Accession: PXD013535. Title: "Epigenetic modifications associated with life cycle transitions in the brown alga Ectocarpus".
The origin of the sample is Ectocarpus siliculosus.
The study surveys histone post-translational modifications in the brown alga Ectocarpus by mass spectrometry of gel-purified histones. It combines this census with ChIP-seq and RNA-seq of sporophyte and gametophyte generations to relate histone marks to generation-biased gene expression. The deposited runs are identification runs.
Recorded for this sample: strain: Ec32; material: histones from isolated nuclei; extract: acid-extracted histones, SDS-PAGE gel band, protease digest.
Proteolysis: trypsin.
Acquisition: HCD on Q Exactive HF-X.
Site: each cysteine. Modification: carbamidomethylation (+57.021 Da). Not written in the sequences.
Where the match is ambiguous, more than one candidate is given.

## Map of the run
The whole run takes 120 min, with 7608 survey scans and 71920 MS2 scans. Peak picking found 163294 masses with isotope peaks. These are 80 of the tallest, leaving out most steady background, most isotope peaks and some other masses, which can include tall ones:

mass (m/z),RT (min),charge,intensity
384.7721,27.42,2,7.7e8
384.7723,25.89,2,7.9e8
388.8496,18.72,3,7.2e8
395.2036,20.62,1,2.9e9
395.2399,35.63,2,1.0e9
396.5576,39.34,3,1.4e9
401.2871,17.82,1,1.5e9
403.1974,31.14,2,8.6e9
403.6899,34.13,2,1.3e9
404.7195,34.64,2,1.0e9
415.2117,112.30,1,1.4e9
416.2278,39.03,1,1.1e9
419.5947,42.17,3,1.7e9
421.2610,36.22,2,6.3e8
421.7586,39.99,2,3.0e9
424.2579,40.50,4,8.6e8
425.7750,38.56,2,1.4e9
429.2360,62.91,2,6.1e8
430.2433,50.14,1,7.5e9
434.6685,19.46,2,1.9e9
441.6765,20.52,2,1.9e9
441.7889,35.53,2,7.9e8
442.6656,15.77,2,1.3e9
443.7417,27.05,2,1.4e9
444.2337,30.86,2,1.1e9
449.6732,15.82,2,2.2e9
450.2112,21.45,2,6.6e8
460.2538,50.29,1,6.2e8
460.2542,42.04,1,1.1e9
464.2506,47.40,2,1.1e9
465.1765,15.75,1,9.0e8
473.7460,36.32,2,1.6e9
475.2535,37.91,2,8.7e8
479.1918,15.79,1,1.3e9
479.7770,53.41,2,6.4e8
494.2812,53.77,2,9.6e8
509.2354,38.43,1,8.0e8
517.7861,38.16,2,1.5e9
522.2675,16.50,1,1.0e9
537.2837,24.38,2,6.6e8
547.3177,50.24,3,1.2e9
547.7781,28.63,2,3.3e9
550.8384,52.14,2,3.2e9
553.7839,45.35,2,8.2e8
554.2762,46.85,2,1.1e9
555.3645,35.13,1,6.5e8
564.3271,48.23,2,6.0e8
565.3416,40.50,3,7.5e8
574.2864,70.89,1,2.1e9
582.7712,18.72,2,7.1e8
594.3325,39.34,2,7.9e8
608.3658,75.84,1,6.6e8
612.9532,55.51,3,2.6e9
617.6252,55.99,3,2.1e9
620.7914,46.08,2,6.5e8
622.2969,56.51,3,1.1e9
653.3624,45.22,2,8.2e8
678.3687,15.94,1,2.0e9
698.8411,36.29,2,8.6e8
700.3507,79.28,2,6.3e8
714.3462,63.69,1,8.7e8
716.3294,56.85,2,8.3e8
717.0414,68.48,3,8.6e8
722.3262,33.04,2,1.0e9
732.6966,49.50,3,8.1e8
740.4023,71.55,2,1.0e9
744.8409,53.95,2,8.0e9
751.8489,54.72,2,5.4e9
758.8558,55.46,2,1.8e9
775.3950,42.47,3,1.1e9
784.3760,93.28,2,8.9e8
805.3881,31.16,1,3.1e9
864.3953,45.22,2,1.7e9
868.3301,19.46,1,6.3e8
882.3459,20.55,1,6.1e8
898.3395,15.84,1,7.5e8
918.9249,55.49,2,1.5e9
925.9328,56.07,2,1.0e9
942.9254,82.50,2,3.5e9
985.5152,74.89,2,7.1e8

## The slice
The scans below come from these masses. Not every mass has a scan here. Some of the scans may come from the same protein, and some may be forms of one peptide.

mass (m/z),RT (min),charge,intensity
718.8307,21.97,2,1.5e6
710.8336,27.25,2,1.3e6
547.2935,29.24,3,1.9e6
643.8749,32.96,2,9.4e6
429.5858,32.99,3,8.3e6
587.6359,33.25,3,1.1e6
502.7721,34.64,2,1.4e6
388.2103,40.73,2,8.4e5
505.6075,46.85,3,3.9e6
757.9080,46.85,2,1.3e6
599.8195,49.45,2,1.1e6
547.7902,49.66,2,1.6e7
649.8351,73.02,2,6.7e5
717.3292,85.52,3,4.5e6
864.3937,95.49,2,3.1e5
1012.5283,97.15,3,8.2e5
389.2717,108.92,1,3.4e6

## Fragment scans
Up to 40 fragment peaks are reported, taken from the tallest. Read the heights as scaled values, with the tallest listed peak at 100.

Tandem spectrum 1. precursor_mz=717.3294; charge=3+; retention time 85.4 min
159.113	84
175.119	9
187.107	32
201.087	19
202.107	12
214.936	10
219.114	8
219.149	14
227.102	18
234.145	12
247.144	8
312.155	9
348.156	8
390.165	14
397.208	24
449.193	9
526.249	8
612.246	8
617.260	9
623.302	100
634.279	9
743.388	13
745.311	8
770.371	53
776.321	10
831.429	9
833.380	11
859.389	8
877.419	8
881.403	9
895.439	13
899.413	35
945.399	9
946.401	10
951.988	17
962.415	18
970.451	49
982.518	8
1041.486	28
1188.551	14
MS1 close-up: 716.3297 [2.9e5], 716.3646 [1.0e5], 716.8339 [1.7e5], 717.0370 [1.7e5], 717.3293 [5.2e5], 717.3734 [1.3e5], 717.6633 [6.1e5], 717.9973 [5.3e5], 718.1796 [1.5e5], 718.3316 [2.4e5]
Leading candidate: EFSR(me)YRGMFAEEQTGGDR, 0.30; EFSRYR(me)GMFAEEQTGGDR, 0.30; something unlisted, 0.40
Same sequence; the site is what is uncertain.
Source protein: Uncharacterized protein (Esi_0023_0086, D8LIW9), if the peptide is right
Marked peaks (best match):
| m/z | ion |
|---|---|
| 1041.486 | b8 |
| 962.415 | y9 |
| 1188.551 | b9 |
| 946.401 | y9-NH3 iso1 |
| 945.399 | y9-NH3 |
| 175.119 | y1 |
| 612.246 | y11-NH3++ |
| 745.311 | y7-NH3 |

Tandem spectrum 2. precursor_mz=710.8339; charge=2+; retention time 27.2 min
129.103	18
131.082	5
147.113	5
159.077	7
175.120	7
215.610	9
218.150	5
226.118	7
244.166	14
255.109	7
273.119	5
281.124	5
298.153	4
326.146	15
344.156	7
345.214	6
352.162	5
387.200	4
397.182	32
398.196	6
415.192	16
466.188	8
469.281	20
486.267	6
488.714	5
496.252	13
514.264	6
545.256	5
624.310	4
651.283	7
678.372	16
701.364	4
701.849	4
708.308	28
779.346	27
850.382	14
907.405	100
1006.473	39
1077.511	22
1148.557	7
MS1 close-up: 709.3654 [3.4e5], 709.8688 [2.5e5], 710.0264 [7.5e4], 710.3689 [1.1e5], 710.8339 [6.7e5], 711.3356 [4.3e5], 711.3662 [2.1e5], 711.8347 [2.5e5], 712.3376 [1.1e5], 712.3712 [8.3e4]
Leading candidate: GGGTAAVGAAGGSGGMSR, 0.99
Source protein: Soluble NSF Attachment Protein (SNAP) Receptor (SNARE) (SNR12, D8LCV7)
Marked peaks:
| m/z | ion |
|---|---|
| 907.405 | y11 |
| 1006.473 | y12 |
| 397.182 | b6-H2O |
| 708.308 | y8 |
| 779.346 | y9 |
| 1077.511 | y13 |
| 415.192 | b6 |
| 326.146 | b5-H2O |
| 850.382 | y10 |
| 496.252 | b7-H2O |
| 651.283 | y7 |
| 175.120 | y1 |
| 159.077 | GT internal |
| 255.109 | b4-H2O |
| 1148.557 | y14 |
| 344.156 | b5 |
| 514.264 | b7 |
| 486.267 | a7 |
| 273.119 | b4 |
| 131.082 | GT-CO internal |
| 624.310 | b9-H2O |
| 387.200 | a6 |

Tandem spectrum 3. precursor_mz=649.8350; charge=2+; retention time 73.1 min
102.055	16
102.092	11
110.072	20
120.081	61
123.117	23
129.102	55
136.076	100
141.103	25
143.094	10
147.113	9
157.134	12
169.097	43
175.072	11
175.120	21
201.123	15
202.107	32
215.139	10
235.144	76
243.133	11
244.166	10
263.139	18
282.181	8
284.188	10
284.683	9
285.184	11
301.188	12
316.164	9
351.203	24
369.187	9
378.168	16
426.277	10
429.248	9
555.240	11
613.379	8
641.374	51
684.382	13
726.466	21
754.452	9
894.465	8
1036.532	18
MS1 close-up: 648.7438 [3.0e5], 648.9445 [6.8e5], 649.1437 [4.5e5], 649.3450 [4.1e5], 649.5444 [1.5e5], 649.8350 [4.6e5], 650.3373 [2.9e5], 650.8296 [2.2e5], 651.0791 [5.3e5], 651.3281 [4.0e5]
Leading candidate: YVDLENTIKGF, 0.35; something unlisted, 0.65
Source protein: ATP synthase subunit beta, chloroplastic (atpB, D1J7B4), if the peptide is right
Marked peaks:
| m/z | ion |
|---|---|
| 136.076 | imm. Y |
| 235.144 | a2 |
| 120.081 | imm. F |
| 351.203 | y3 |
| 1036.532 | y9 |
| 263.139 | b2 |
| 102.055 | imm. E |
| 378.168 | b3 |

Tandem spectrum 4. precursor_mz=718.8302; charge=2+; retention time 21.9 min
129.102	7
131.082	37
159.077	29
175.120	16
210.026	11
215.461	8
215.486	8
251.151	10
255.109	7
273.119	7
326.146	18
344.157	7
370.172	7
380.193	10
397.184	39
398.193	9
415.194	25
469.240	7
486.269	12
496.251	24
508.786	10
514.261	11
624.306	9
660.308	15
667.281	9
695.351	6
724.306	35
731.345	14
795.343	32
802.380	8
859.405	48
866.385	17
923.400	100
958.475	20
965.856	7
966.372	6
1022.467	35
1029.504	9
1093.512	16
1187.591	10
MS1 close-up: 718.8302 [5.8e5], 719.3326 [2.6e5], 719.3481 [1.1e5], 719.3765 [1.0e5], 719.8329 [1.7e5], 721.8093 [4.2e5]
Against scan 2, the neutral mass is about 15.99 Da heavier. Recurring here: scan 2's b4, b5, b6, b7 and y1. Moved by the same mass: scan 2's y7 to 667.281, y8 to 724.306, y9 to 795.343, y10 to 866.385, y11 to 923.400.
Leading candidate: GGGTAAVGAAGGSGGM(ox)SR, 0.99
Source protein: Soluble NSF Attachment Protein (SNAP) Receptor (SNARE) (SNR12, D8LCV7)
Marked peaks:
| m/z | ion |
|---|---|
| 923.400 | y11 |
| 859.405 | y11-CH4SO |
| 397.184 | b6-H2O |
| 131.082 | GT-CO internal |
| 1022.467 | y12 |
| 724.306 | y8 |
| 795.343 | y9 |
| 159.077 | GT internal |
| 415.194 | b6 |
| 496.251 | b7-H2O |
| 958.475 | y12-CH4SO |
| 326.146 | b5-H2O |
| 866.385 | y10 |
| 175.120 | y1 |
| 1093.512 | y13 |
| 660.308 | y8-CH4SO |
| 731.345 | y9-CH4SO |
| 486.269 | a7 |
| 514.261 | b7 |
| 1029.504 | y13-CH4SO |
| 667.281 | y7 |
| 624.306 | b9-H2O |
| 802.380 | y10-CH4SO |
| 273.119 | b4 |
| 255.109 | b4-H2O |
| 344.157 | b5 |
| 695.351 | b10-H2O |

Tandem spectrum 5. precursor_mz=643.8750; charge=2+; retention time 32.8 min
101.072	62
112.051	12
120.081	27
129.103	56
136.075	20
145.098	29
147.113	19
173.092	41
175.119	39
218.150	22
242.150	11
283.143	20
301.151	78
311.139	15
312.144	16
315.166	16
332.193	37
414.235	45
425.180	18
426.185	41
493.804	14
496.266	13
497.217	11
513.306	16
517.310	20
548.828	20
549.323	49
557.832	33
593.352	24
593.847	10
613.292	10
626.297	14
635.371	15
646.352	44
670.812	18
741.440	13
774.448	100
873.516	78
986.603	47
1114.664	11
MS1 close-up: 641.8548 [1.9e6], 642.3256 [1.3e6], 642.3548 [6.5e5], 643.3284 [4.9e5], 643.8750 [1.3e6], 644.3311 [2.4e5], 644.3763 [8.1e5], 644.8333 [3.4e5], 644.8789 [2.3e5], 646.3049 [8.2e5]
Leading candidate: TAQLVKETLQR, 0.99
Source protein: ATP synthase subunit beta, chloroplastic (atpB, D1J7B4)
Marked peaks:
| m/z | ion |
|---|---|
| 774.448 | y6 |
| 301.151 | b3 |
| 873.516 | y7 |
| 101.072 | imm. Q |
| 549.323 | y9-NH3++ |
| 986.603 | y8 |
| 414.235 | b4 |
| 646.352 | y5 |
| 173.092 | b2 |
| 175.119 | y1 |
| 557.832 | y9++ |
| 145.098 | a2 |
| 593.352 | y10++ |
| 283.143 | b3-H2O |
| 548.828 | y9-H2O++ |
| 517.310 | y4 |
| 315.166 | y5-NH3++ |
| 513.306 | b5 |
| 493.804 | y8++ |
| 1114.664 | y9 |
| 242.150 | QL internal |

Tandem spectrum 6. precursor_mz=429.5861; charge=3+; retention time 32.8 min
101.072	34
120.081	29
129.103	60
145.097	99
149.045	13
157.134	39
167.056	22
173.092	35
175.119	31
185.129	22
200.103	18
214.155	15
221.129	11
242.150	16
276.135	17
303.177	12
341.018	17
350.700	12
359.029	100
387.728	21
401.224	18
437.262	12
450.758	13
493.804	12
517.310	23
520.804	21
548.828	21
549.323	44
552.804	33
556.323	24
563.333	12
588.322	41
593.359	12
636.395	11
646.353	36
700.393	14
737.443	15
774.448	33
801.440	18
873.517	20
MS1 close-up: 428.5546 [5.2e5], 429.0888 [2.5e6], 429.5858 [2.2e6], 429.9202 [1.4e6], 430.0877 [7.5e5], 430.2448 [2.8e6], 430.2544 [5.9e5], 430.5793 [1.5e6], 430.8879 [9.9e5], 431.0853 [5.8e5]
Same neutral mass as scan 5, at another charge and at about the same time. Recurring here: scan 5's b2, y1, y4, y5, y6, y7 and y8++.
Leading candidate: TAQLVKETLQR, 0.99
Source protein: ATP synthase subunit beta, chloroplastic (atpB, D1J7B4)
Marked peaks:
| m/z | ion |
|---|---|
| 145.097 | a2 |
| 549.323 | y9-NH3++ |
| 646.353 | y5 |
| 173.092 | b2 |
| 101.072 | imm. Q |
| 774.448 | y6 |
| 175.119 | y1 |
| 517.310 | y4 |
| 387.728 | y6++ |
| 548.828 | y9-H2O++ |
| 873.517 | y7 |
| 437.262 | y7++ |
| 493.804 | y8++ |
| 303.177 | y2 |
Looks chimeric with: IAGFVTHLM(ox)KR, charge 3, m/z 430.24; its peaks: b2 185.129, b3 242.150, y4 563.333, y5 700.393, y6 801.440

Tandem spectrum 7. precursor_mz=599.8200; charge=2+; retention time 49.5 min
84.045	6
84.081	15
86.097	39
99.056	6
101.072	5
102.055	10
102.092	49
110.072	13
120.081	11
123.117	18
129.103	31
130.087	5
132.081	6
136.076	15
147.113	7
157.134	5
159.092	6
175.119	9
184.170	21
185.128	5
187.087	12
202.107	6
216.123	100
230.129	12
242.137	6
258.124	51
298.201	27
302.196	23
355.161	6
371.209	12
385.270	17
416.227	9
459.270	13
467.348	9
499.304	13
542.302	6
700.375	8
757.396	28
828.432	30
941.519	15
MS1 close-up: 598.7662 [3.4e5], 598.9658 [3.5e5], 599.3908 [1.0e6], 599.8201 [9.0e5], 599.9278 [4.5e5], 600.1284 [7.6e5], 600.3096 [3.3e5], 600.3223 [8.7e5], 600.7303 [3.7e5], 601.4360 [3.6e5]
Leading candidate: AWLAGGTGGPVGR, 0.99
Source protein: DUF4050 domain-containing protein (Esi_0000_0375, D8LBC5)
Marked peaks:
| m/z | ion |
|---|---|
| 258.124 | b2 |
| 86.097 | imm. L/I |
| 828.432 | y10 |
| 757.396 | y9 |
| 941.519 | y11 |
| 230.129 | a2 |
| 371.209 | b3 |
| 175.119 | y1 |
| 700.375 | y8 |
| 159.092 | imm. W |
| 542.302 | y6 |

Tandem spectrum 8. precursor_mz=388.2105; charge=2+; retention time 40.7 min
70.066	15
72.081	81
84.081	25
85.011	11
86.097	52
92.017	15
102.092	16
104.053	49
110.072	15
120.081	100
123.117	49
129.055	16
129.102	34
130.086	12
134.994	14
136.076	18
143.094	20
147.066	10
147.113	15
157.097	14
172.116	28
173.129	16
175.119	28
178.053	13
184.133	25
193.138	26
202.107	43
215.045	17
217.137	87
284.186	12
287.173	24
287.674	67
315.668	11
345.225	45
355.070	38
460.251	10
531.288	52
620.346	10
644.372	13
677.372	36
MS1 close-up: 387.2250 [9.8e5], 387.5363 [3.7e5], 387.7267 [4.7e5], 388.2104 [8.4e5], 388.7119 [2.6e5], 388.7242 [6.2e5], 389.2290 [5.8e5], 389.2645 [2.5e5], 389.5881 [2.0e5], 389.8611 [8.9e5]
Leading candidate: MLADLGR, 0.90
Source protein: Soluble NSF Attachment Protein (SNAP) Receptor (SNARE) (SNR12, D8LCV7)
Marked peaks:
| m/z | ion |
|---|---|
| 217.137 | a2 |
| 531.288 | y5 |
| 86.097 | imm. L/I |
| 104.053 | imm. M |
| 345.225 | y3 |
| 175.119 | y1 |
| 644.372 | y6 |
| 460.251 | y4 |

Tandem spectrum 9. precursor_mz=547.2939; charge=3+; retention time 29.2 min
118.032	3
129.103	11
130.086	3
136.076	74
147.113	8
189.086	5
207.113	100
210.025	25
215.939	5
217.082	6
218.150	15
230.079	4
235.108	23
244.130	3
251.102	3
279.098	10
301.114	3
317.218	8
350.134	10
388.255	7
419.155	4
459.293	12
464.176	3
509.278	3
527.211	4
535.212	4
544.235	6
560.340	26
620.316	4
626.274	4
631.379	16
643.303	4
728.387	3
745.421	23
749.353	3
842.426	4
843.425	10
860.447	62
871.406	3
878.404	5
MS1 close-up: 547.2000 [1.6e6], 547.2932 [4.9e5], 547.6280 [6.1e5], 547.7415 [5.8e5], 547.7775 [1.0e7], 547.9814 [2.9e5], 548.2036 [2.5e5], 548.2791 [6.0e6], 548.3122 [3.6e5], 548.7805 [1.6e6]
Leading candidate: NPELLKEEDTARPK, 0.60; something unlisted, 0.40
Source protein: DUF4050 domain-containing protein (Esi_0000_0375, D8LBC5), if the peptide is right
Marked peaks:
| m/z | ion |
|---|---|
| 129.103 | y1-H2O |
| 147.113 | y1 |
| 130.086 | y1-NH3 |
| 509.278 | y13+++ |
Looks chimeric with: AYDNATAAVAK, charge 2, m/z 547.78; its peaks: y2 218.150, b2 235.108, y3 317.218, b3 350.134, y4 388.255, y5 459.293, b4 464.176, b5 535.212, y6 560.340, y7 631.379, y8 745.421, y9 860.447

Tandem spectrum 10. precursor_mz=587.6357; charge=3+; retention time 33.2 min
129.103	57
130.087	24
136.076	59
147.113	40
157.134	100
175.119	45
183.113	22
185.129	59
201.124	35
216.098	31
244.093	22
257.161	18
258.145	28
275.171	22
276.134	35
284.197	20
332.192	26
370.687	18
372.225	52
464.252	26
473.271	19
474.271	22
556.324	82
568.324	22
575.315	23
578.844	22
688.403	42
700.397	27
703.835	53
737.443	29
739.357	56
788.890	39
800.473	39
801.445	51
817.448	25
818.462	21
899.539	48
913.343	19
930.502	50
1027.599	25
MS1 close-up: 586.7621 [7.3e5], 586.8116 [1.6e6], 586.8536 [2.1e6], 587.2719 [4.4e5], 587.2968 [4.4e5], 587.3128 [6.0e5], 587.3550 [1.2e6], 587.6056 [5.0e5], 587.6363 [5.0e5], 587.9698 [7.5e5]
Leading candidate: AIVAGSEDEAHLHVGQK, 0.99
Source protein: Small multi-drug export protein (Esi_0038_0035, D8LLW4)
Marked peaks:
| m/z | ion |
|---|---|
| 157.134 | a2 |
| 185.129 | b2 |
| 129.103 | y1-H2O |
| 739.357 | y14++ |
| 703.835 | y13++ |
| 801.445 | y7-NH3 |
| 147.113 | y1 |
| 788.890 | y15++ |
| 216.098 | AGS internal |
| 258.145 | y2-NH3 |
| 332.192 | y3 |
| 130.087 | y1-NH3 |
| 275.171 | y2 |
| 568.324 | y5 |
| 818.462 | y7 |
| 284.197 | b3 |
| 257.161 | y2-H2O |

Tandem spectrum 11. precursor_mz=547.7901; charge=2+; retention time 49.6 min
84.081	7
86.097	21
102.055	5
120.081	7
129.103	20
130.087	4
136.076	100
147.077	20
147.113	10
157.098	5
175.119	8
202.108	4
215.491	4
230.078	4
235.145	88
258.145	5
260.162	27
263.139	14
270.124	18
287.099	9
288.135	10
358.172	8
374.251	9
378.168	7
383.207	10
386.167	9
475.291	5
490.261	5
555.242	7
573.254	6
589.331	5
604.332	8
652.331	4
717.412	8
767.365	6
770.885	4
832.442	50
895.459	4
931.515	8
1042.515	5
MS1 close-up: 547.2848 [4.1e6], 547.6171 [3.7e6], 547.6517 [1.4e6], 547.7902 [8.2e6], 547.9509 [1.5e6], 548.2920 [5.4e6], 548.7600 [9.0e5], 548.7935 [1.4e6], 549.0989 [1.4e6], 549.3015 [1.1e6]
Leading candidate: YVDLENTIK, 0.99
Source protein: ATP synthase subunit beta, chloroplastic (atpB, D1J7B4)
Marked peaks:
| m/z | ion |
|---|---|
| 136.076 | imm. Y |
| 235.145 | a2 |
| 832.442 | y7 |
| 86.097 | imm. L/I |
| 129.103 | y1-H2O |
| 263.139 | b2 |
| 147.113 | y1 |
| 604.332 | y5 |
| 717.412 | y6 |
| 931.515 | y8 |
| 378.168 | b3 |
| 84.081 | imm. K-NH3 |
| 102.055 | imm. E |
| 475.291 | y4 |
| 130.087 | y1-NH3 |

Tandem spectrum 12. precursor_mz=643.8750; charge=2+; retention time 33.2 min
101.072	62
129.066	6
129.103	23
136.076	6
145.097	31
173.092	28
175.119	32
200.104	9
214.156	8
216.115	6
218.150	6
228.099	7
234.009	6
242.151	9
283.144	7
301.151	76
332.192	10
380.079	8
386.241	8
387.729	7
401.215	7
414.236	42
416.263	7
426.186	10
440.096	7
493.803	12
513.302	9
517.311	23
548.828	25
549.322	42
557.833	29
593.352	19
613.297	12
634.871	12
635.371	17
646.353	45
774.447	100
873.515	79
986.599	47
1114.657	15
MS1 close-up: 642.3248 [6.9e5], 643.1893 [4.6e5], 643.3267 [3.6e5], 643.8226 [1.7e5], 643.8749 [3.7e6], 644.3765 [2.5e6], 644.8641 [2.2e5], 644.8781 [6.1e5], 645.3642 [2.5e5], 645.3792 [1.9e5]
The same precursor as scan 5 and at about the same time. The peaks in common include that scan's y5, y6, y7, y8, y8++, y9, y9++ and y10++.
Leading candidate: TAQLVKETLQR, 0.99
Source protein: ATP synthase subunit beta, chloroplastic (atpB, D1J7B4)
Marked peaks:
| m/z | ion |
|---|---|
| 774.447 | y6 |
| 873.515 | y7 |
| 301.151 | b3 |
| 101.072 | imm. Q |
| 986.599 | y8 |
| 646.353 | y5 |
| 414.236 | b4 |
| 549.322 | y9-NH3++ |
| 175.119 | y1 |
| 145.097 | a2 |
| 557.833 | y9++ |
| 173.092 | b2 |
| 548.828 | y9-H2O++ |
| 517.311 | y4 |
| 593.352 | y10++ |
| 635.371 | prec-H2O++ iso1 |
| 1114.657 | y9 |
| 634.871 | prec-H2O++ |
| 493.803 | y8++ |
| 200.104 | AQ internal |
| 242.151 | QL internal |
| 513.302 | b5 |
| 386.241 | a4 |
| 214.156 | QL-CO internal |
| 283.144 | b3-H2O |
| 387.729 | y6++ |
| 416.263 | y3 |

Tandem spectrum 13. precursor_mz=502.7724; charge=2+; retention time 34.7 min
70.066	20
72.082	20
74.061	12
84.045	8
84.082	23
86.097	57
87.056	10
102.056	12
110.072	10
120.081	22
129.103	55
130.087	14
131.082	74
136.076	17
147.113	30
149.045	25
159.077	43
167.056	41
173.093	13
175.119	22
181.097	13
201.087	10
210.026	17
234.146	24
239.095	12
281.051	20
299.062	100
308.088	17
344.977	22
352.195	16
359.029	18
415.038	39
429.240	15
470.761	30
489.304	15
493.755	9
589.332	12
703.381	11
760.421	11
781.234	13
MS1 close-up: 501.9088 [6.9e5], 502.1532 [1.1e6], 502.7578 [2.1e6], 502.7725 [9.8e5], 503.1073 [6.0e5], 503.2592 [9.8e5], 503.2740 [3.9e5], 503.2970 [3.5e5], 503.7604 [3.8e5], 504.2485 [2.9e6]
Leading candidate: ASSGLLTEAR, 0.40; something unlisted, 0.60
Source protein: Soluble NSF Attachment Protein (SNAP) Receptor (SNARE) (SNR12, D8LCV7), if the peptide is right
Marked peaks:
| m/z | ion |
|---|---|
| 131.082 | a2 |
| 86.097 | imm. L/I |
| 159.077 | b2 |
| 175.119 | y1 |
| 102.056 | imm. E |
| 589.332 | y5 |
| 74.061 | imm. T |
| 84.045 | imm. E-H2O |

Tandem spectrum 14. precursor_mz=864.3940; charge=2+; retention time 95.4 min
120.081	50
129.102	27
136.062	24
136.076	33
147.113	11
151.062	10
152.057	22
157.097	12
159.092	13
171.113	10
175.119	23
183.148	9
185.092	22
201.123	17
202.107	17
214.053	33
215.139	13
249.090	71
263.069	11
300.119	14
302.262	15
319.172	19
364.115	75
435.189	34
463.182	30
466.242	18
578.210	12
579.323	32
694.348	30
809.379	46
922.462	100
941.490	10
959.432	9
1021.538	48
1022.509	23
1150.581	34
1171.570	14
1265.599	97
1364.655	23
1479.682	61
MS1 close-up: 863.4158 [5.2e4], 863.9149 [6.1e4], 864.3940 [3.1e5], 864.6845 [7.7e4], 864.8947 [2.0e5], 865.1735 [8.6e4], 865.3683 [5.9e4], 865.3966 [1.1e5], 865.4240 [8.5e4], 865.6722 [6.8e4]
Leading candidate: TM(ox)DVDEVIDDLFSGR, 0.99
Source protein: DUF4050 domain-containing protein (Esi_0000_0375, D8LBC5)
Marked peaks:
| m/z | ion |
|---|---|
| 922.462 | y8 |
| 1265.599 | y11 |
| 364.115 | b3 |
| 249.090 | b2 |
| 1479.682 | y13 |
| 120.081 | imm. F |
| 1021.538 | y9 |
| 809.379 | y7 |
| 435.189 | a4 |
| 1150.581 | y10 |
| 579.323 | y5 |
| 694.348 | y6 |
| 463.182 | b4 |
| 1364.655 | y12 |
| 175.119 | y1 |
| 185.092 | b2-CH4SO |
| 319.172 | y3 |
| 466.242 | y4 |
| 300.119 | b3-CH4SO |
| 578.210 | b5 |
| 263.069 | M(ox)D internal |

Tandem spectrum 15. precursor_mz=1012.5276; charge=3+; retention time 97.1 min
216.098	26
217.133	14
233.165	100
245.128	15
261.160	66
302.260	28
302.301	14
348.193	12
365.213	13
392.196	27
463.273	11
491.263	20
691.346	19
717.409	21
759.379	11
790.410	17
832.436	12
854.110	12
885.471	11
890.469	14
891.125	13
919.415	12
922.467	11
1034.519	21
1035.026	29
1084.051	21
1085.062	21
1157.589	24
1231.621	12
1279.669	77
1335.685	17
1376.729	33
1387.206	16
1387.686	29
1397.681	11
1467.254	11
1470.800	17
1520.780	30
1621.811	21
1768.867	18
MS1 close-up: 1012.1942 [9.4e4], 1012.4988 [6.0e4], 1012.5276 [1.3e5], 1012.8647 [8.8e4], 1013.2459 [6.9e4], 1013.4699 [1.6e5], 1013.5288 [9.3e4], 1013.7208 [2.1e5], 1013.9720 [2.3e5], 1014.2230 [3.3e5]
Leading candidate: FLSQPFFVAEVFTGSPGKYVDLENTIK isolated at M+2, 0.90
Source protein: ATP synthase subunit beta, chloroplastic (atpB, D1J7B4)
Marked peaks:
| m/z | ion |
|---|---|
| 233.165 | a2 |
| 1279.669 | y11 |
| 261.160 | b2 |
| 1376.729 | y12 |
| 1520.780 | y14 |
| 1035.026 | y19++ iso1 |
| 1387.686 | b25++ |
| 392.196 | PFF internal |
| 216.098 | SQ internal |
| 1157.589 | y21++ |
| 1034.519 | y19++ |
| 717.409 | y6 |
| 1621.811 | y15 |
| 1084.051 | y20++ |
| 491.263 | PFFV internal |
| 1768.867 | y16 |
| 1387.206 | y25++ |
| 245.128 | PF internal |
| 217.133 | PF-CO internal |
| 348.193 | b3 |
| 832.436 | y7 |

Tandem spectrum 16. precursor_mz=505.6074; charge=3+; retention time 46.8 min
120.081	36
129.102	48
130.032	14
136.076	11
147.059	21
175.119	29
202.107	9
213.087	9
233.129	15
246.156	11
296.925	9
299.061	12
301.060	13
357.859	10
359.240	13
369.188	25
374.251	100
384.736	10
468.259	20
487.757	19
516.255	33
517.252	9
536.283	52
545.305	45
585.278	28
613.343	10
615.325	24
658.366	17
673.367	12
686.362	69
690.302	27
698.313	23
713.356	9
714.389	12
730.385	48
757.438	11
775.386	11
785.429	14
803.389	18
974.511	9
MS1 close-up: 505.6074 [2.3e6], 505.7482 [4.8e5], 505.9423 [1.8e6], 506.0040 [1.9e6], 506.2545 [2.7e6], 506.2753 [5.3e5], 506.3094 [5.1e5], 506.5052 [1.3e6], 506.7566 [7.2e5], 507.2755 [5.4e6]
Leading candidate: RPVDFAVGQGELAR, 0.99
Source protein: Soluble NSF Attachment Protein (SNAP) Receptor (SNARE) (SNR12, D8LCV7)
Marked peaks:
| m/z | ion |
|---|---|
| 686.362 | b6 |
| 730.385 | y7 |
| 545.305 | y5 |
| 120.081 | imm. F |
| 175.119 | y1 |
| 615.325 | b5 |
| 468.259 | b4 |
| 658.366 | a6 |
| 785.429 | b7 |
| 359.240 | y3 |
| 673.367 | y6 |
| 246.156 | y2 |
| 757.438 | a7 |
| 713.356 | y7-NH3 |

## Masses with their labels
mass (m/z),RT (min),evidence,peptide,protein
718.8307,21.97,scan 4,GGGTAAVGAAGGSGGM(ox)SR,SNR12
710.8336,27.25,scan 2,GGGTAAVGAAGGSGGMSR,SNR12
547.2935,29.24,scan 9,NPELLKEEDTARPK (uncertain),"DUF4050 domain-containing protein (D8LBC5), if the peptide is right"
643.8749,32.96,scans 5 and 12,TAQLVKETLQR,atpB
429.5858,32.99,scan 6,TAQLVKETLQR,atpB
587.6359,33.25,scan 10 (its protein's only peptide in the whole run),AIVAGSEDEAHLHVGQK,Small multi-drug export protein (D8LLW4) (rests on one peptide)
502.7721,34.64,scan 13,ASSGLLTEAR (only a guess),"SNR12, if the peptide is right"
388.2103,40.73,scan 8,MLADLGR,SNR12
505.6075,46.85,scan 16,RPVDFAVGQGELAR,SNR12
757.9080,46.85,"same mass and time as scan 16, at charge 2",RPVDFAVGQGELAR,SNR12
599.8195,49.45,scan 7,AWLAGGTGGPVGR,DUF4050 domain-containing protein (D8LBC5)
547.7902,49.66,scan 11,YVDLENTIK,atpB
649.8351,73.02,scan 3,YVDLENTIKGF (only a guess),"atpB, if the peptide is right"
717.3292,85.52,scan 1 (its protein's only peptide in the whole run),EFSR(me)YRGMFAEEQTGGDR (only a guess),"Uncharacterized protein (D8LIW9), if the peptide is right (rests on one peptide)"
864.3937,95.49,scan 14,TM(ox)DVDEVIDDLFSGR,DUF4050 domain-containing protein (D8LBC5)
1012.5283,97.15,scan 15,FLSQPFFVAEVFTGSPGKYVDLENTIK isolated at M+2,atpB
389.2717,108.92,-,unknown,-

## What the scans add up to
- Scans 2, 4, 8 and 16: 3 peptides of Soluble NSF Attachment Protein (SNAP) Receptor (SNARE) (SNR12, D8LCV7). These scans cover residues 4-17, 41-58 and 72-78 of its 153 residues. Scan 13 may belong here too.
- Scans 5, 6, 11, 12 and 15: 3 peptides of ATP synthase subunit beta, chloroplastic (atpB, D1J7B4). These scans cover residues 376-386 and 419-445 of its 481 residues. Scan 3 may belong here too.
- Scans 7 and 14: 2 peptides of DUF4050 domain-containing protein (Esi_0000_0375, D8LBC5). These scans cover residues 37-49 and 56-70 of its 100 residues. Scan 9 may belong here too.